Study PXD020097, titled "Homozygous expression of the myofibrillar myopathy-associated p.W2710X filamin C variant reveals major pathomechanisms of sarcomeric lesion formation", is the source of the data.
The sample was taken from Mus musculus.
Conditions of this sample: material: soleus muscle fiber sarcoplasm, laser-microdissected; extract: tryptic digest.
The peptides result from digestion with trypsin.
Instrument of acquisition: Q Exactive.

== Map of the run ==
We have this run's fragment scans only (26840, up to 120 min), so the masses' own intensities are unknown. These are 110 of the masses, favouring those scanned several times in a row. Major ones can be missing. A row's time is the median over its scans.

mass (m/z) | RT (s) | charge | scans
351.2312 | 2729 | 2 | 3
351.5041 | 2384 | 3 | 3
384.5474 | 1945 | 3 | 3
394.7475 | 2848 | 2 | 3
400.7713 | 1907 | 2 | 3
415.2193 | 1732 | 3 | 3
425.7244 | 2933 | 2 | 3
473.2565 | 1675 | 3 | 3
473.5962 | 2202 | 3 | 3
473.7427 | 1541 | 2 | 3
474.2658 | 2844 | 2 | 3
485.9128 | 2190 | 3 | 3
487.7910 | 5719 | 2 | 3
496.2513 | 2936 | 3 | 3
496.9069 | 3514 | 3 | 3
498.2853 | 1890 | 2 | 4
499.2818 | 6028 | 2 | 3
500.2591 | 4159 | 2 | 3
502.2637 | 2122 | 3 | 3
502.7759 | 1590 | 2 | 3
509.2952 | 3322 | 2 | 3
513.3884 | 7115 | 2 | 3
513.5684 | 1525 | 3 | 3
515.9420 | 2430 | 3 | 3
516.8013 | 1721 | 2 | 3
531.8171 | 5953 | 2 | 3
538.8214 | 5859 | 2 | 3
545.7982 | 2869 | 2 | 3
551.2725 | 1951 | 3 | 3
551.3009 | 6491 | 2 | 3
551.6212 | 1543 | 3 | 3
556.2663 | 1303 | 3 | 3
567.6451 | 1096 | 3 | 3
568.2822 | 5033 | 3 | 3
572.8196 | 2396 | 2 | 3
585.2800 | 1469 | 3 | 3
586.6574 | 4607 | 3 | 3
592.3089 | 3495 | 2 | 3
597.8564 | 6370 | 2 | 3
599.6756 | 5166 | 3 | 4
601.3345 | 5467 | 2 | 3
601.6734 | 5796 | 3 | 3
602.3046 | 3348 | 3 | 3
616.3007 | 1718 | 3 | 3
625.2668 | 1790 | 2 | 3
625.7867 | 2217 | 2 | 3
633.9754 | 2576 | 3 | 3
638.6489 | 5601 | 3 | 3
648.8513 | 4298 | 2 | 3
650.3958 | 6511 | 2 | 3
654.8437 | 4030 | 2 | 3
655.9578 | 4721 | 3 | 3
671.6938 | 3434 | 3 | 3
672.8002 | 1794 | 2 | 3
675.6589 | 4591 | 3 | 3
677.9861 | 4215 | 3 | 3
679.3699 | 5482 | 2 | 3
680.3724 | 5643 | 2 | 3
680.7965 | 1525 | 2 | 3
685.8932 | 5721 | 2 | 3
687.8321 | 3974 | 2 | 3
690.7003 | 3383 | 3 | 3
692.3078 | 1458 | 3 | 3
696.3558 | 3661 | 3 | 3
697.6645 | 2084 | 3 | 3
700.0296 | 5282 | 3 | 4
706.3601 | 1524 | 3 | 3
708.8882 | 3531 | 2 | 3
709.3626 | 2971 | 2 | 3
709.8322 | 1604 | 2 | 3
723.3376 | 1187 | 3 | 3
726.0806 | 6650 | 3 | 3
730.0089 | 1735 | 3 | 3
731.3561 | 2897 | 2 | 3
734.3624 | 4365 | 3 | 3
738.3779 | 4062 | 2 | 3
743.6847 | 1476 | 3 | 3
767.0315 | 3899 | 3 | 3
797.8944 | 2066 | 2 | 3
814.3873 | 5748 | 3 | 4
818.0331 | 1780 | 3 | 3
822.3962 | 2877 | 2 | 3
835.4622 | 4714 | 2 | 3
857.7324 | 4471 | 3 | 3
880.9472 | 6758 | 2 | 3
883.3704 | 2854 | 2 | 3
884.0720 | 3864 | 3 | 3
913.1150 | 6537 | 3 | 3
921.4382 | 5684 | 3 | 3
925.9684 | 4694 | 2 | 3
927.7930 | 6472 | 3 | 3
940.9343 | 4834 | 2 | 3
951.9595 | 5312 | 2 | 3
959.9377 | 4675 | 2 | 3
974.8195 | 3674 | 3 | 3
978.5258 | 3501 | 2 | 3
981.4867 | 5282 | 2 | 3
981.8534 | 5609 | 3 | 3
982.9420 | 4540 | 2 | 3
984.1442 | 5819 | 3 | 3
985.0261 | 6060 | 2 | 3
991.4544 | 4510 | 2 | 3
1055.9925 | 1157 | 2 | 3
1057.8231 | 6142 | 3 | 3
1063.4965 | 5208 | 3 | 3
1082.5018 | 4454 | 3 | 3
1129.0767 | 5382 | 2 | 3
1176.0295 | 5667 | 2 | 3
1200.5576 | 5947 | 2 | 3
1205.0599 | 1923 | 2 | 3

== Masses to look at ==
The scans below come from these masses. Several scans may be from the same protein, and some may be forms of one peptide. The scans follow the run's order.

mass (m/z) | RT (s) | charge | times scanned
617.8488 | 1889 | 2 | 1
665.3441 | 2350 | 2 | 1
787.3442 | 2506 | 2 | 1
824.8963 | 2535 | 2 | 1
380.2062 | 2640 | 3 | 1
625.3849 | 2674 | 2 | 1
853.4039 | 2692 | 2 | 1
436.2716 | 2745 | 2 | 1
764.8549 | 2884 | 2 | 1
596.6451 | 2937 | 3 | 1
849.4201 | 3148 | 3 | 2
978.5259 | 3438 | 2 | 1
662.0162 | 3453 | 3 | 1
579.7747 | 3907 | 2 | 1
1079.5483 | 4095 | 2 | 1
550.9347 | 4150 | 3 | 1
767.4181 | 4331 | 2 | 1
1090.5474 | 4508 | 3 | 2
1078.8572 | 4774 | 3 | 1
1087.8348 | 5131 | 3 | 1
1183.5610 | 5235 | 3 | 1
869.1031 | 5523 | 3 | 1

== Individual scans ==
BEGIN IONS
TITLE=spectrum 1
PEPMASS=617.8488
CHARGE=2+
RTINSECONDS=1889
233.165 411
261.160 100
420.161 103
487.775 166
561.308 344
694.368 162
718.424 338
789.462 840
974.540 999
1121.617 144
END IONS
Sequence: IFGQANTSLKR, highly likely
From: Long-chain-fatty-acid--CoA ligase 1 (Acsl1, P41216)
Identified fragments: y6 = 718.424; y7 = 789.462; y9 = 974.540; y9++ = 487.775; y10 = 1121.617; y10++ = 561.308; b2 = 261.160; a2 = 233.165

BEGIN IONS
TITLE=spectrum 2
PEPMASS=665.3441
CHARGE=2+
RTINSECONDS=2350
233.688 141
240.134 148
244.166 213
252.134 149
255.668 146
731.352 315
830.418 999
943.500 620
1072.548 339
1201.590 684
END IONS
Sequence: KEELVC(cam)GELPR, almost certain
From: Xin actin-binding repeat-containing protein 1 (Xirp1, O70373)
Identified fragments: y6 = 731.352; y7 = 830.418; y8 = 943.500; y9 = 1072.548; y10 = 1201.590; b2-H2O = 240.134

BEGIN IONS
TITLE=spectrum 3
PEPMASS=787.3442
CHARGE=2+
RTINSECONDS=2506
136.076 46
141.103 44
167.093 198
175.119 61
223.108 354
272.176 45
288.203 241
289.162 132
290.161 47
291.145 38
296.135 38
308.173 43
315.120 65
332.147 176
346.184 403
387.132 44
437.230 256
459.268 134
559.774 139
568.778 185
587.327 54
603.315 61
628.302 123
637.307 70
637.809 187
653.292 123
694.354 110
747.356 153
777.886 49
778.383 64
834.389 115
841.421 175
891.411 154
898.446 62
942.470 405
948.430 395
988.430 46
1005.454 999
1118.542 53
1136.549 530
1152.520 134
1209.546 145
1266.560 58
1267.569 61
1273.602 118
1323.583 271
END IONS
Sequence: SYGGGFGGGSC(cam)QLGGGR, almost certain
Identified fragments: y1 = 175.119; y3 = 289.162; y4 = 346.184; y5 = 459.268; y6 = 587.327; y7 = 747.356; y8 = 834.389; y9 = 891.411; y10 = 948.430; y11 = 1005.454; y12 = 1152.520; y13 = 1209.546; y14 = 1266.560; y15 = 1323.583; y11-NH3 = 988.430; y15-H2O++ = 653.292; a2 = 223.108; imm. Y = 136.076; y14 M+1 = 1267.569

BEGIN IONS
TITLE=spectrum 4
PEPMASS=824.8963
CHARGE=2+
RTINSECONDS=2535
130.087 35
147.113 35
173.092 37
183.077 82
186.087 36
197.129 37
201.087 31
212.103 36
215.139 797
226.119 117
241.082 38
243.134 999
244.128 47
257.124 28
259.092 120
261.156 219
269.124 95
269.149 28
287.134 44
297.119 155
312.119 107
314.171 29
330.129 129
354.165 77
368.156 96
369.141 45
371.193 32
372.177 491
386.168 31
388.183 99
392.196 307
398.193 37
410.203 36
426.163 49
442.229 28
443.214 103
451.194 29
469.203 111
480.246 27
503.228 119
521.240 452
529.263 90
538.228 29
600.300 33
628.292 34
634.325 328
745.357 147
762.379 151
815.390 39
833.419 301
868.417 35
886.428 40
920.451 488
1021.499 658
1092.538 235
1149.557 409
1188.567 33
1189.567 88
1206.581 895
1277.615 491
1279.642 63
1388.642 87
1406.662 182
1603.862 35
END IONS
Sequence: LEEAGGATSAQIEMNK, almost certain
From: Myosin-2 (Myh2, G3UW82) (or a close relative)
Identified fragments: y1 = 147.113; y2 = 261.156; y3 = 392.196; y4 = 521.240; y5 = 634.325; y6 = 762.379; y7 = 833.419; y8 = 920.451; y9 = 1021.499; y10 = 1092.538; y11 = 1149.557; y12 = 1206.581; y13 = 1277.615; y14 = 1406.662; b2 = 243.134; b3 = 372.177; b4 = 443.214; b7 = 628.292; b14 = 1388.642; y1-NH3 = 130.087; y2-NH3 = 244.128; y4-H2O = 503.228; y6-NH3 = 745.357; y12-H2O = 1188.567; b3-H2O = 354.165; a2 = 215.139; a7 = 600.300; AT internal = 173.092; EA-H2O internal = 183.077; AGG internal = 186.087; EA internal = 201.087; EE-H2O internal = 241.082; AGGA internal = 257.124; EE internal = 259.092; SAQ-H2O internal = 269.124; SAQ internal = 287.134; EEA-H2O internal = 312.119; EEA internal = 330.129; QIE internal = 371.193; TSAQ internal = 388.183; AQIE internal = 442.229

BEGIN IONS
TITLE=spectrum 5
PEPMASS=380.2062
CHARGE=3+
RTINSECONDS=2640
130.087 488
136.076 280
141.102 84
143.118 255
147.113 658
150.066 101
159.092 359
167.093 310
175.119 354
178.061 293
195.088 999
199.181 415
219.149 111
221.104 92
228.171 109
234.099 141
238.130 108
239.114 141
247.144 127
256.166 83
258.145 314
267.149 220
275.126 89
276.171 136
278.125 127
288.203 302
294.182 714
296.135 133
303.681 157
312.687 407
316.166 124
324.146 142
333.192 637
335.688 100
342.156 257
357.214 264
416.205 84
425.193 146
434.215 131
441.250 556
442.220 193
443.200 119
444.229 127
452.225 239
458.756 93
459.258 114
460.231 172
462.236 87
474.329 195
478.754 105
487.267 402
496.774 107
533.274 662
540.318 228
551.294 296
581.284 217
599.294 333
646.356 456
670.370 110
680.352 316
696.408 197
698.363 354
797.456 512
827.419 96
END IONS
Sequence: unidentified

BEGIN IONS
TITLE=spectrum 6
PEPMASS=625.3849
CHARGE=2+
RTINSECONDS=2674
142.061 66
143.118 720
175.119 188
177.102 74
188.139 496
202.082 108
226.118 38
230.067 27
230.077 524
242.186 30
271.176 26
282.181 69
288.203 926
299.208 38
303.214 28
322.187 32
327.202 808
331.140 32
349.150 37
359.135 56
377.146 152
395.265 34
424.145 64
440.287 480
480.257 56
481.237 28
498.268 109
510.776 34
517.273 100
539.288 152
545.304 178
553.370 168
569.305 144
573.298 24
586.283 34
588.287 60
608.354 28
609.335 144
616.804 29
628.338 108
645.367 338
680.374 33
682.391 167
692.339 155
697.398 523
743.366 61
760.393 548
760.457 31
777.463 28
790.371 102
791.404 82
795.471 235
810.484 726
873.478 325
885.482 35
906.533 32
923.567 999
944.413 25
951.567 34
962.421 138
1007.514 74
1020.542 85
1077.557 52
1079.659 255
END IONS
Sequence: no reliable match

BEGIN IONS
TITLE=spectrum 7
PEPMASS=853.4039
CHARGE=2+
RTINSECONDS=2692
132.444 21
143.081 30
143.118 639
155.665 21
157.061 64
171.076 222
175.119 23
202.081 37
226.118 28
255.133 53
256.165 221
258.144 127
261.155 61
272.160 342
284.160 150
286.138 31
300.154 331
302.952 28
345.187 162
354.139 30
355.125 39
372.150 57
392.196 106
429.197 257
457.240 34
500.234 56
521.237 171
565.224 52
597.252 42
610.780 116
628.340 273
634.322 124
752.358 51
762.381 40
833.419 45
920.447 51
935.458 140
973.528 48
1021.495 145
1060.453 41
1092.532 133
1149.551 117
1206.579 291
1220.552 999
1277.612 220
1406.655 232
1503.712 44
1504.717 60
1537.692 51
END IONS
Sequence: (cam)-LEEAGGATSAQIEMNK, about even / LE(cam)EAGGATSAQIEMNK, less likely
From: Myosin-2 (Myh2, G3UW82) (or a close relative), if the peptide is right
Identified fragments under the best match: y2 = 261.155; y3 = 392.196; y4 = 521.237; y5 = 634.322; y6 = 762.381; y7 = 833.419; y8 = 920.447; y9 = 1021.495; y10 = 1092.532; y11 = 1149.551; y12 = 1206.579; y13 = 1277.612; y14 = 1406.655; b2 = 300.154; b3 = 429.197; b4 = 500.234; a1 = 143.118; a2 = 272.160

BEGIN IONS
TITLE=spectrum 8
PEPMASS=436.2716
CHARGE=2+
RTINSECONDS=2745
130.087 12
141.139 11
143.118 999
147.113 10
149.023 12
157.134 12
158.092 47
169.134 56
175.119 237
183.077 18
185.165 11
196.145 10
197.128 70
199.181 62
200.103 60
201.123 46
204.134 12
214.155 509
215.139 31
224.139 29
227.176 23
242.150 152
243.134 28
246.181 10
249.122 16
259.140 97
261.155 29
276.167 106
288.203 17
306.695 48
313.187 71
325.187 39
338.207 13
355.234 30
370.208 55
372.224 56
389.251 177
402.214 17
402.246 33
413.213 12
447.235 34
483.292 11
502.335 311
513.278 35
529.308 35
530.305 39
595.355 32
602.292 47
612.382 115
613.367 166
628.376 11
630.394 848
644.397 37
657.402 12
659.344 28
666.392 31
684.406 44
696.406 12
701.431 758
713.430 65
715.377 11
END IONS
Sequence: (cam)-LAQLITR, about even / (cam)-LAQIITR, about even
From: Myosin-2 (Myh2, G3UW82) (or a close relative)
Identified fragments under the best match: y1 = 175.119; y2 = 276.167; y3 = 389.251; y4 = 502.335; y5 = 630.394; y6 = 701.431; b2 = 242.150; b3 = 370.208; b4 = 483.292; y1-NH3 = 158.092; y2-NH3 = 259.140; y3-NH3 = 372.224; y5-H2O = 612.382; y5-NH3 = 613.367; y5-H2O++ = 306.695; y6-NH3 = 684.406; b2-H2O = 224.139; a1 = 143.118; a2 = 214.155; IT-H2O internal = 197.128; LI-CO internal = 199.181; AQ internal = 200.103; IT internal = 215.139; LI internal = 227.176; AQL internal = 313.187; QLI internal = 355.234

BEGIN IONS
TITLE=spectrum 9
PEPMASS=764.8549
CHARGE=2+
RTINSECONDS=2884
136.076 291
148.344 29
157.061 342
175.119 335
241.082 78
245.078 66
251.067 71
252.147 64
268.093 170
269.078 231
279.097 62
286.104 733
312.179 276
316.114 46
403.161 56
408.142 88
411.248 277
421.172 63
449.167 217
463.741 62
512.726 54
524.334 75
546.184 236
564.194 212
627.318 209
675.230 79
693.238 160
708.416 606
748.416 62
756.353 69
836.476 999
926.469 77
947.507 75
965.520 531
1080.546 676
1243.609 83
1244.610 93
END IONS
Sequence: (fo)-QEYDEAGPSIVHR, highly likely
From: Actin, alpha skeletal muscle (Acta1, P68134) (or a close relative)
Identified fragments: y1 = 175.119; y2 = 312.179; y3 = 411.248; y4 = 524.334; y6 = 708.416; y8 = 836.476; y9 = 965.520; y10 = 1080.546; y11 = 1243.609; b1 = 157.061; b2 = 286.104; b3 = 449.167; b4 = 564.194; b5 = 693.238; y7-NH3 = 748.416; y9-H2O = 947.507; b2-H2O = 268.093; b2-NH3 = 269.078; b4-H2O = 546.184; b5-H2O = 675.230; a3 = 421.172; DE internal = 245.078; YD internal = 279.097; DEA internal = 316.114; EYD internal = 408.142; imm. Y = 136.076; y11 M+1 = 1244.610

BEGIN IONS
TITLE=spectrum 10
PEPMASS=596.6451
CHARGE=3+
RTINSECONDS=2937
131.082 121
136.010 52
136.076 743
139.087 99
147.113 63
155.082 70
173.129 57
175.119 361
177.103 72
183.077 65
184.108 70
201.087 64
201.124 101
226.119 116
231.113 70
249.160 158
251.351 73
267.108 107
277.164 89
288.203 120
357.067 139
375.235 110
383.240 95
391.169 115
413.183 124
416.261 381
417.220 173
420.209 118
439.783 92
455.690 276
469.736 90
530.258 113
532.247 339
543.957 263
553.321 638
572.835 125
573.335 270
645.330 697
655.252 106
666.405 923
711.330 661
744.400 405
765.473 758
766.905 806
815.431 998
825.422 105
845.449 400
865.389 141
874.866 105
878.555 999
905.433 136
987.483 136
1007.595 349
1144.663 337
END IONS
Sequence: (cam)-TPGAMEHELVLHQLR, more likely than not
From: Myosin-2 (Myh2, G3UW82) (or a close relative), if the peptide is right
Identified fragments: y1 = 175.119; y2 = 288.203; y3 = 416.261; y4 = 553.321; y4++ = 277.164; y5 = 666.405; y6 = 765.473; y6++ = 383.240; y7 = 878.555; y7++ = 439.783; y8 = 1007.595; y9 = 1144.663; y9++ = 572.835; y13++ = 766.905; y14++ = 815.431; y14+++ = 543.957; b7++ = 391.169; b8++ = 455.690; a1 = 131.082; PG internal = 155.082; PGA internal = 226.119; EH internal = 267.108

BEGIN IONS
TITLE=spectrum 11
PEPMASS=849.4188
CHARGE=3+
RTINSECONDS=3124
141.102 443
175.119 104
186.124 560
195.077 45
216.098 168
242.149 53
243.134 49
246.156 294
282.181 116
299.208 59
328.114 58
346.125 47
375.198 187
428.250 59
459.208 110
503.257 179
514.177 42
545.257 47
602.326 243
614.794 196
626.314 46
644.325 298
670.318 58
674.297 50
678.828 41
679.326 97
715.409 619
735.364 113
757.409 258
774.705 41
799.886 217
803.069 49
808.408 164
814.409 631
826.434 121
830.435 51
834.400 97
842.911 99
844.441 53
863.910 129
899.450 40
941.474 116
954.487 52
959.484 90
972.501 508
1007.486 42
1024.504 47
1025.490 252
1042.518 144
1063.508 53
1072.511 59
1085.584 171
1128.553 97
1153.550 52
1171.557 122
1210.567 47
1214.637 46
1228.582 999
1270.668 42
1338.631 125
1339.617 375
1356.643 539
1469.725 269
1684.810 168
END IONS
Sequence: K(glut)LETDISQIQGEMEDIVQEAR, highly likely
From: Myosin-2 (Myh2, G3UW82) (or a close relative)
Identified fragments: y1 = 175.119; y2 = 246.156; y3 = 375.198; y4 = 503.257; y5 = 602.326; y6 = 715.409; y7 = 830.435; y8 = 959.484; b3++ = 243.134; y8-H2O = 941.474; y9-H2O = 1072.511; ETD-H2O internal = 328.114; ETD internal = 346.125; LETD internal = 459.208

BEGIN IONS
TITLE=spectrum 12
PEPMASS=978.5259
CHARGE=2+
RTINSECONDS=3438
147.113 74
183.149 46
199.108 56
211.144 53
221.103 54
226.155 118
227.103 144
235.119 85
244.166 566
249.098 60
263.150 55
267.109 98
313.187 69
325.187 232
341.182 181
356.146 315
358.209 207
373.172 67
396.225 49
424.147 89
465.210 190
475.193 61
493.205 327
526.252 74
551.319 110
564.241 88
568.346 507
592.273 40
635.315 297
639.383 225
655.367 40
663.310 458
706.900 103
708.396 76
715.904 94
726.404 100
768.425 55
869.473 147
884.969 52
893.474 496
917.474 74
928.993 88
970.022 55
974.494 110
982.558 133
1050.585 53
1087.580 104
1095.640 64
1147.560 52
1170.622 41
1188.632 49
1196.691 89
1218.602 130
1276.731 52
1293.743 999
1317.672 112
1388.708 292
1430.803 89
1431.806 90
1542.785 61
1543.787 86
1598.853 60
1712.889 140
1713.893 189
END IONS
Sequence: VAPEEHPTLLTEAPLNPK, almost certain
From: Actin, alpha skeletal muscle (Acta1, P68134) (or a close relative)
Identified fragments: y1 = 147.113; y2 = 244.166; y3 = 358.209; y5 = 568.346; y6 = 639.383; y7 = 768.425; y8 = 869.473; y9 = 982.558; y10 = 1095.640; y11 = 1196.691; y12 = 1293.743; y13 = 1430.803; y13++ = 715.904; y16++ = 893.474; y17++ = 928.993; b5 = 526.252; b6 = 663.310; b9 = 974.494; b10 = 1087.580; b11 = 1188.632; b12 = 1317.672; b13 = 1388.708; b15 = 1598.853; b16 = 1712.889; y2-H2O = 226.155; y3-NH3 = 341.182; y5-NH3 = 551.319; y13-H2O++ = 706.900; y16-NH3++ = 884.969; b11-H2O = 1170.622; a6 = 635.315; prec-NH3++ = 970.022; PL-CO internal = 183.149; PT internal = 199.108; PL internal = 211.144; PE internal = 227.103; HP internal = 235.119; EH-H2O internal = 249.098; EH internal = 267.109; PLN internal = 325.187; PEE internal = 356.146; APLN internal = 396.225; EHPT internal = 465.210; PEEH internal = 493.205; PTLLTE internal = 655.367; y13 M+1 = 1431.806; b16 M+1 = 1713.893

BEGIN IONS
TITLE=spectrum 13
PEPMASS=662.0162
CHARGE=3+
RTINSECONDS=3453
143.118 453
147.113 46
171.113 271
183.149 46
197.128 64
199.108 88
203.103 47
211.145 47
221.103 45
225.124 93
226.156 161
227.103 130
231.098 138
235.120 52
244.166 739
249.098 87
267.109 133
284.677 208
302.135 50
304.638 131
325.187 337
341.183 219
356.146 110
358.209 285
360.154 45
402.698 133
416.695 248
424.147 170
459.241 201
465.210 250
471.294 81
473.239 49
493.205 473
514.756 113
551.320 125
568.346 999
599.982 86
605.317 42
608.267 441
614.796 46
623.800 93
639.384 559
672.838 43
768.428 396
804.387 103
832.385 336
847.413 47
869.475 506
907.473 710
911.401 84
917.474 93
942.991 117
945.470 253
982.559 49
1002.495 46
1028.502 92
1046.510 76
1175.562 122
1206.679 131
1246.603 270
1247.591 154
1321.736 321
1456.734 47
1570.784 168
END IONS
Against scan 12, the neutral mass is about 27.99 Da heavier. Shared peaks include scan 12's y1, y2, y3, y5, y6, y7, y8 and y9. Shifted by that mass, divided by the ion's charge: scan 12's b9 to 1002.495, y12 to 1321.736, y16++ to 907.473, y17++ to 942.991.
Sequence: VAPEEHPT(fo)LLTEAPLNPK, highly likely
From: Actin, alpha skeletal muscle (Acta1, P68134) (or a close relative)
Identified fragments: y1 = 147.113; y2 = 244.166; y3 = 358.209; y4 = 471.294; y5 = 568.346; y5++ = 284.677; y6 = 639.384; y7 = 768.428; y8 = 869.475; y9 = 982.559; y12 = 1321.736; y16++ = 907.473; y16+++ = 605.317; y17++ = 942.991; b2 = 171.113; b9 = 1002.495; y2-H2O = 226.156; y3-NH3 = 341.183; y5-NH3 = 551.320; y11-H2O = 1206.679; a2 = 143.118; PL-CO internal = 183.149; PE-CO internal = 199.108; TE-CO internal = 203.103; PL internal = 211.145; PE internal = 227.103; TE internal = 231.098; HP internal = 235.120; EH-H2O internal = 249.098; EH internal = 267.109; TEA internal = 302.135; PLN internal = 325.187; PEE internal = 356.146; PEEH internal = 493.205

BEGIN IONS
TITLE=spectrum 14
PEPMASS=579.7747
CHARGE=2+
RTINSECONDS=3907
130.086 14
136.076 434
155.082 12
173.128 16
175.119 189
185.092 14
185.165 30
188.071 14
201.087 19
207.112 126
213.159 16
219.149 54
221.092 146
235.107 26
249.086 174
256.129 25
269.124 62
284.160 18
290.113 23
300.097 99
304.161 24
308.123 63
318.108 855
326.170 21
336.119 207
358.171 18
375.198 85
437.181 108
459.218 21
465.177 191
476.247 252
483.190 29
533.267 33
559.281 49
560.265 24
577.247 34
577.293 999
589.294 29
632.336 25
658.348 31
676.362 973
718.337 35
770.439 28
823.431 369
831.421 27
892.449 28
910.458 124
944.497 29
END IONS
Sequence: (fo)-GYSFVTTAER, highly likely
From: Actin, alpha skeletal muscle (Acta1, P68134) (or a close relative)
Identified fragments: y1 = 175.119; y2 = 304.161; y3 = 375.198; y4 = 476.247; y5 = 577.293; y6 = 676.362; y7 = 823.431; y8 = 910.458; b2 = 249.086; b3 = 336.119; b4 = 483.190; y3-NH3 = 358.171; y4-NH3 = 459.218; y5-H2O = 559.281; y5-NH3 = 560.265; y6-H2O = 658.348; y8-H2O = 892.449; b3-H2O = 318.108; b4-H2O = 465.177; a2 = 221.092; a3 = 308.123; AE internal = 201.087; SF-CO internal = 207.112; SF internal = 235.107; imm. Y = 136.076

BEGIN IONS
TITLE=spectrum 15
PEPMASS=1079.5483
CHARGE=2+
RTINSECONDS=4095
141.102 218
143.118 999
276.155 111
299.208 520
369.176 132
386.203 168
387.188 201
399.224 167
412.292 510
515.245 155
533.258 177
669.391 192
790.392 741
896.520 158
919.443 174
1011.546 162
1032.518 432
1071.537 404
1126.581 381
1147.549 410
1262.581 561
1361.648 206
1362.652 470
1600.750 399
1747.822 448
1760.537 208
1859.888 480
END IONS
Sequence: (cam)-IKLEQQVDDLEGSLEQEK, more likely than not / IK(cam)LEQQVDDLEGSLEQEK, less likely
From: Myosin-2 (Myh2, G3UW82) (or a close relative), if the peptide is right
Identified fragments under the best match: y2 = 276.155; y4 = 533.258; y7 = 790.392; y8 = 919.443; y9 = 1032.518; y10 = 1147.549; y11 = 1262.581; y12 = 1361.648; y16 = 1859.888; b2 = 299.208; b3 = 412.292; b5 = 669.391; b7 = 896.520; b8 = 1011.546; b9 = 1126.581; y3-H2O = 386.203; y3-NH3 = 387.188; y4-H2O = 515.245; y14-NH3 = 1600.750; a1 = 143.118

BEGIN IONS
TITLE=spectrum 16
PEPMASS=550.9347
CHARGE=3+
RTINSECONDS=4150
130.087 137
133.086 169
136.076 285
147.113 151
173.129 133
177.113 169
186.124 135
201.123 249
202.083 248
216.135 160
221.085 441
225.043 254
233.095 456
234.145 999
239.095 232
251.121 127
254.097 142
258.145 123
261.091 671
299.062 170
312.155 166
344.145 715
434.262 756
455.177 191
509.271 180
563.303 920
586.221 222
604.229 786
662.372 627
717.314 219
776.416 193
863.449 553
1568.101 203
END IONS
Sequence: MEIDDLASNVETVSK, almost certain
From: Myosin-2 (Myh2, G3UW82)
Identified fragments: y1 = 147.113; y2 = 234.145; y4 = 434.262; y5 = 563.303; y6 = 662.372; y7 = 776.416; y8 = 863.449; b2 = 261.091; b5 = 604.229; b6 = 717.314; y1-NH3 = 130.087; y2-H2O = 216.135; b5-H2O = 586.221; a2 = 233.095; TV-CO internal = 173.129; TV internal = 201.123; SN internal = 202.083; IDD internal = 344.145

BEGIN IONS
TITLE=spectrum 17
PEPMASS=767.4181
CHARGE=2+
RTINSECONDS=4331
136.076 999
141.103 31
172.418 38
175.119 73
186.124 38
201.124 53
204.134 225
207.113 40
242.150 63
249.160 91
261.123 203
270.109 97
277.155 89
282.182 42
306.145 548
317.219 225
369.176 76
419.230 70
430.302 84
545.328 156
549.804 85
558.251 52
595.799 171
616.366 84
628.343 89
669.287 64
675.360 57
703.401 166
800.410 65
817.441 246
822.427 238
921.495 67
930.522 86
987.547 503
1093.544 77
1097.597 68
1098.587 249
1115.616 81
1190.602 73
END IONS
Sequence: not identified

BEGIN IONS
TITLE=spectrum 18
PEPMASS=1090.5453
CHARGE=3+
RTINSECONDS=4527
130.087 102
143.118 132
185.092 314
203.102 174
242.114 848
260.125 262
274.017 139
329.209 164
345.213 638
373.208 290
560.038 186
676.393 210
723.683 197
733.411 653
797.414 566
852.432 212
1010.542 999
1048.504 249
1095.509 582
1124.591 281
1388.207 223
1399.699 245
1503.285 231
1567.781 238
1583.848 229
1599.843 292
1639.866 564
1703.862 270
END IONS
Sequence: TTGIVLDSGDGVTHNVPIYEGYALPH(cam)AIM(ox)R, less likely / TTGIVLDSGDGVTHNVPIYEGYALP(ox)H(cam)AIMR, less likely
From: Actin, alpha skeletal muscle (Acta1, P68134) (or a close relative), if the peptide is right
Identified fragments under the best match: y6 = 797.414; y14 = 1703.862; y14++ = 852.432; y25++ = 1399.699; b2 = 203.102; b3 = 260.125; b4 = 373.208; y6-CH4SO = 733.411; y14-CH4SO = 1639.866; b2-H2O = 185.092; b3-H2O = 242.114; a4 = 345.213

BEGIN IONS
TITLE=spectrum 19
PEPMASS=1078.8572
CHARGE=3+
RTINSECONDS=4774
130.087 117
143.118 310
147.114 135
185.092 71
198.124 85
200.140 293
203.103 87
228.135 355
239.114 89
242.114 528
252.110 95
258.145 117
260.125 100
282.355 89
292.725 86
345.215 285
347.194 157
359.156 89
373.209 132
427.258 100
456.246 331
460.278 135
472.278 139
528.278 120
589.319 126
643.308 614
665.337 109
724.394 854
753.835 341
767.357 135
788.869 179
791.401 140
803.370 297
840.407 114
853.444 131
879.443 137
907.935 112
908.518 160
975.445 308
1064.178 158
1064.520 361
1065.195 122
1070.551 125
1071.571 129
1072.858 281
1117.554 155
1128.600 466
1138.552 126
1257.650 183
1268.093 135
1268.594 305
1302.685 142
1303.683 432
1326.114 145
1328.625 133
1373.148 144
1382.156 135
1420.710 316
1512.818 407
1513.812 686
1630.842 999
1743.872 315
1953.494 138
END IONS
Sequence: TTGIVLDSGDGVTHNVPIYEGYALPHAIMR with a calcium ion in place of two protons (+37.947 Da) (unlocalised), about even
From: Actin, alpha skeletal muscle (Acta1, P68134) (or a close relative), if the peptide is right
Identified fragments: y6 = 724.394; y8 = 908.518; y9 = 1071.571; y10 = 1128.600; y11 = 1257.650; y12 = 1420.710; y14 = 1630.842; y23++ = 1268.093; y25++ = 1382.156; b2 = 203.103; b3 = 260.125; b4 = 373.209; b5 = 472.278; b18++ = 907.935; b26++ = 1373.148; b2-H2O = 185.092; b3-H2O = 242.114; a4 = 345.215; prec-H2O+++ = 1072.858; GVT internal = 258.145; y23++ M+1 = 1268.594

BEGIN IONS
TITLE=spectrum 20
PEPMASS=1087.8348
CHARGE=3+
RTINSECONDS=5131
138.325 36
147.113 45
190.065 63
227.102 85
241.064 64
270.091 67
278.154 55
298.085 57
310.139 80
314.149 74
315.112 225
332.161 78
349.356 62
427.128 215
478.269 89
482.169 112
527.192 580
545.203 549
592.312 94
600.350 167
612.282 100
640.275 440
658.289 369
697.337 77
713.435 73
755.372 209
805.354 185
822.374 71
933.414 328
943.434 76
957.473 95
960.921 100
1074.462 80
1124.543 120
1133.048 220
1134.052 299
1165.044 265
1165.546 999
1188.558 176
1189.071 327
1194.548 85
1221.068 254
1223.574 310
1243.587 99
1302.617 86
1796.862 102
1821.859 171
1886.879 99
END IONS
Sequence: (cam)-C(cam)PETLFQPSFIGM(ox)ESAGIHETTYNSIMK, less likely / (cam)-C(cam)PETLFQP(ox)SFIGMESAGIHETTYNSIMK, less likely
From: Actin, alpha skeletal muscle (Acta1, P68134) (or a close relative), if the peptide is right
Identified fragments under the best match: y1 = 147.113; y2 = 278.154; y4 = 478.269; y5 = 592.312; y6 = 755.372; y8 = 957.473; y10 = 1223.574; y12++ = 697.337; y21++ = 1165.044; y23++ = 1302.617; b2 = 315.112; b4 = 545.203; b5 = 658.289; b6 = 805.354; b7 = 933.414; y21-CH4SO++ = 1133.048; b4-H2O = 527.192; b5-H2O = 640.275; a1 = 190.065; PE internal = 227.102; PSF-H2O internal = 314.149; PSF internal = 332.161

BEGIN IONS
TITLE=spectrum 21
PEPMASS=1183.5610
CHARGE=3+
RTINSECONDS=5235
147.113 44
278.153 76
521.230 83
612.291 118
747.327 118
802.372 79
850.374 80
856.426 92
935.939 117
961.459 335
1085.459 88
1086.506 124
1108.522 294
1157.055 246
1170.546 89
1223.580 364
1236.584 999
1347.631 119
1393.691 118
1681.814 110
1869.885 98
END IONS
Sequence: (cam)-FRC(cam)PETLFQPSFIGMESAGIHETTYNSIMK, about even
From: Actin, alpha skeletal muscle (Acta1, P68134) (or a close relative), if the peptide is right
Identified fragments: y1 = 147.113; y2 = 278.153; y7 = 856.426; y9 = 1086.506; y10 = 1223.580; y10++ = 612.291; y12 = 1393.691; y21++ = 1157.055; b3 = 521.230; b5 = 747.327; b7 = 961.459; b8 = 1108.522; b9 = 1236.584

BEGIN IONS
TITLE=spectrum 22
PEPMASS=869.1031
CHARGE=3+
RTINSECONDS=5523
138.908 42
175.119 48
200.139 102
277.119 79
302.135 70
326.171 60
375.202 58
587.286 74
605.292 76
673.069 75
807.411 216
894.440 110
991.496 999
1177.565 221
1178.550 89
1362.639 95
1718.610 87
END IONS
Sequence: NLFETLPLDSIGQGEPSAYGNINR, highly likely
From: Xin actin-binding repeat-containing protein 1 (Xirp1, O70373)
Identified fragments: y1 = 175.119; y7 = 807.411; y8 = 894.440; y9 = 991.496; y11 = 1177.565; y13 = 1362.639; b3 = 375.202; b5 = 605.292; b5-H2O = 587.286; a2 = 200.139; FE internal = 277.119; PLD internal = 326.171

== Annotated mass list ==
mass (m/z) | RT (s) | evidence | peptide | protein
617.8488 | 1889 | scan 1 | IFGQANTSLKR | Acsl1
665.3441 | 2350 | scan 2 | KEELVC(cam)GELPR | Xirp1
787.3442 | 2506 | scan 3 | SYGGGFGGGSC(cam)QLGGGR | -
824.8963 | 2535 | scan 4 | LEEAGGATSAQIEMNK | Myh2 (or a close relative)
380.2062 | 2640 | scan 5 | unassigned | -
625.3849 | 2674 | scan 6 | unassigned | -
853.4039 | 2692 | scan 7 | (cam)-LEEAGGATSAQIEMNK (only a guess) | Myh2 (or a close relative), if the peptide is right
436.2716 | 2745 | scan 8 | (cam)-LAQLITR (I or L uncertain) | Myh2 (or a close relative)
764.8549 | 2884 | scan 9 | (fo)-QEYDEAGPSIVHR | Acta1 (or a close relative)
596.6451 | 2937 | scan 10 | (cam)-TPGAMEHELVLHQLR (uncertain) | Myh2 (or a close relative), if the peptide is right
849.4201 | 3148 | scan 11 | K(glut)LETDISQIQGEMEDIVQEAR | Myh2 (or a close relative)
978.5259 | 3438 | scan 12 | VAPEEHPTLLTEAPLNPK | Acta1 (or a close relative)
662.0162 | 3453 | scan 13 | VAPEEHPT(fo)LLTEAPLNPK | Acta1 (or a close relative)
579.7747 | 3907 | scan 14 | (fo)-GYSFVTTAER | Acta1 (or a close relative)
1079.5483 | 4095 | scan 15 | (cam)-IKLEQQVDDLEGSLEQEK (uncertain) | Myh2 (or a close relative), if the peptide is right
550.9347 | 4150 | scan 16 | MEIDDLASNVETVSK | Myh2
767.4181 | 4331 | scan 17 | unassigned | -
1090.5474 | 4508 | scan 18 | TTGIVLDSGDGVTHNVPIYEGYALPH(cam)AIM(ox)R (only a guess) | Acta1 (or a close relative), if the peptide is right
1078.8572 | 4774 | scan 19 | TTGIVLDSGDGVTHNVPIYEGYALPHAIMR and a calcium ion in place of two protons (+37.947 Da), position not fixed by the fragments (only a guess) | Acta1 (or a close relative), if the peptide is right
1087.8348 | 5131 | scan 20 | (cam)-C(cam)PETLFQPSFIGM(ox)ESAGIHETTYNSIMK (only a guess) | Acta1 (or a close relative), if the peptide is right
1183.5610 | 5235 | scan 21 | (cam)-FRC(cam)PETLFQPSFIGMESAGIHETTYNSIMK (only a guess) | Acta1 (or a close relative), if the peptide is right
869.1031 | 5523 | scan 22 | NLFETLPLDSIGQGEPSAYGNINR | Xirp1

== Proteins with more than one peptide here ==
- Scans 2 and 22: 2 peptides of Xin actin-binding repeat-containing protein 1 (Xirp1, O70373). These scans cover residues 447-470 and 823-833 of its 1129 residues.
- Scans 4, 8, 11 and 16: 4 peptides of Myosin-2 (Myh2, G3UW82). These scans cover residues 788-794, 1157-1172, 1233-1247 and 1736-1756 of its 1942 residues. 3 of the peptides could also come from a close relative. Scans 7, 10 and 15 may belong here too.
- Scans 9, 12, 13 and 14: 3 peptides of Actin, alpha skeletal muscle (Acta1, P68134). These scans cover residues 98-115, 199-208 and 362-374 of its 377 residues. Each could also come from a close relative. Scans 18, 19, 20 and 21 may belong here too.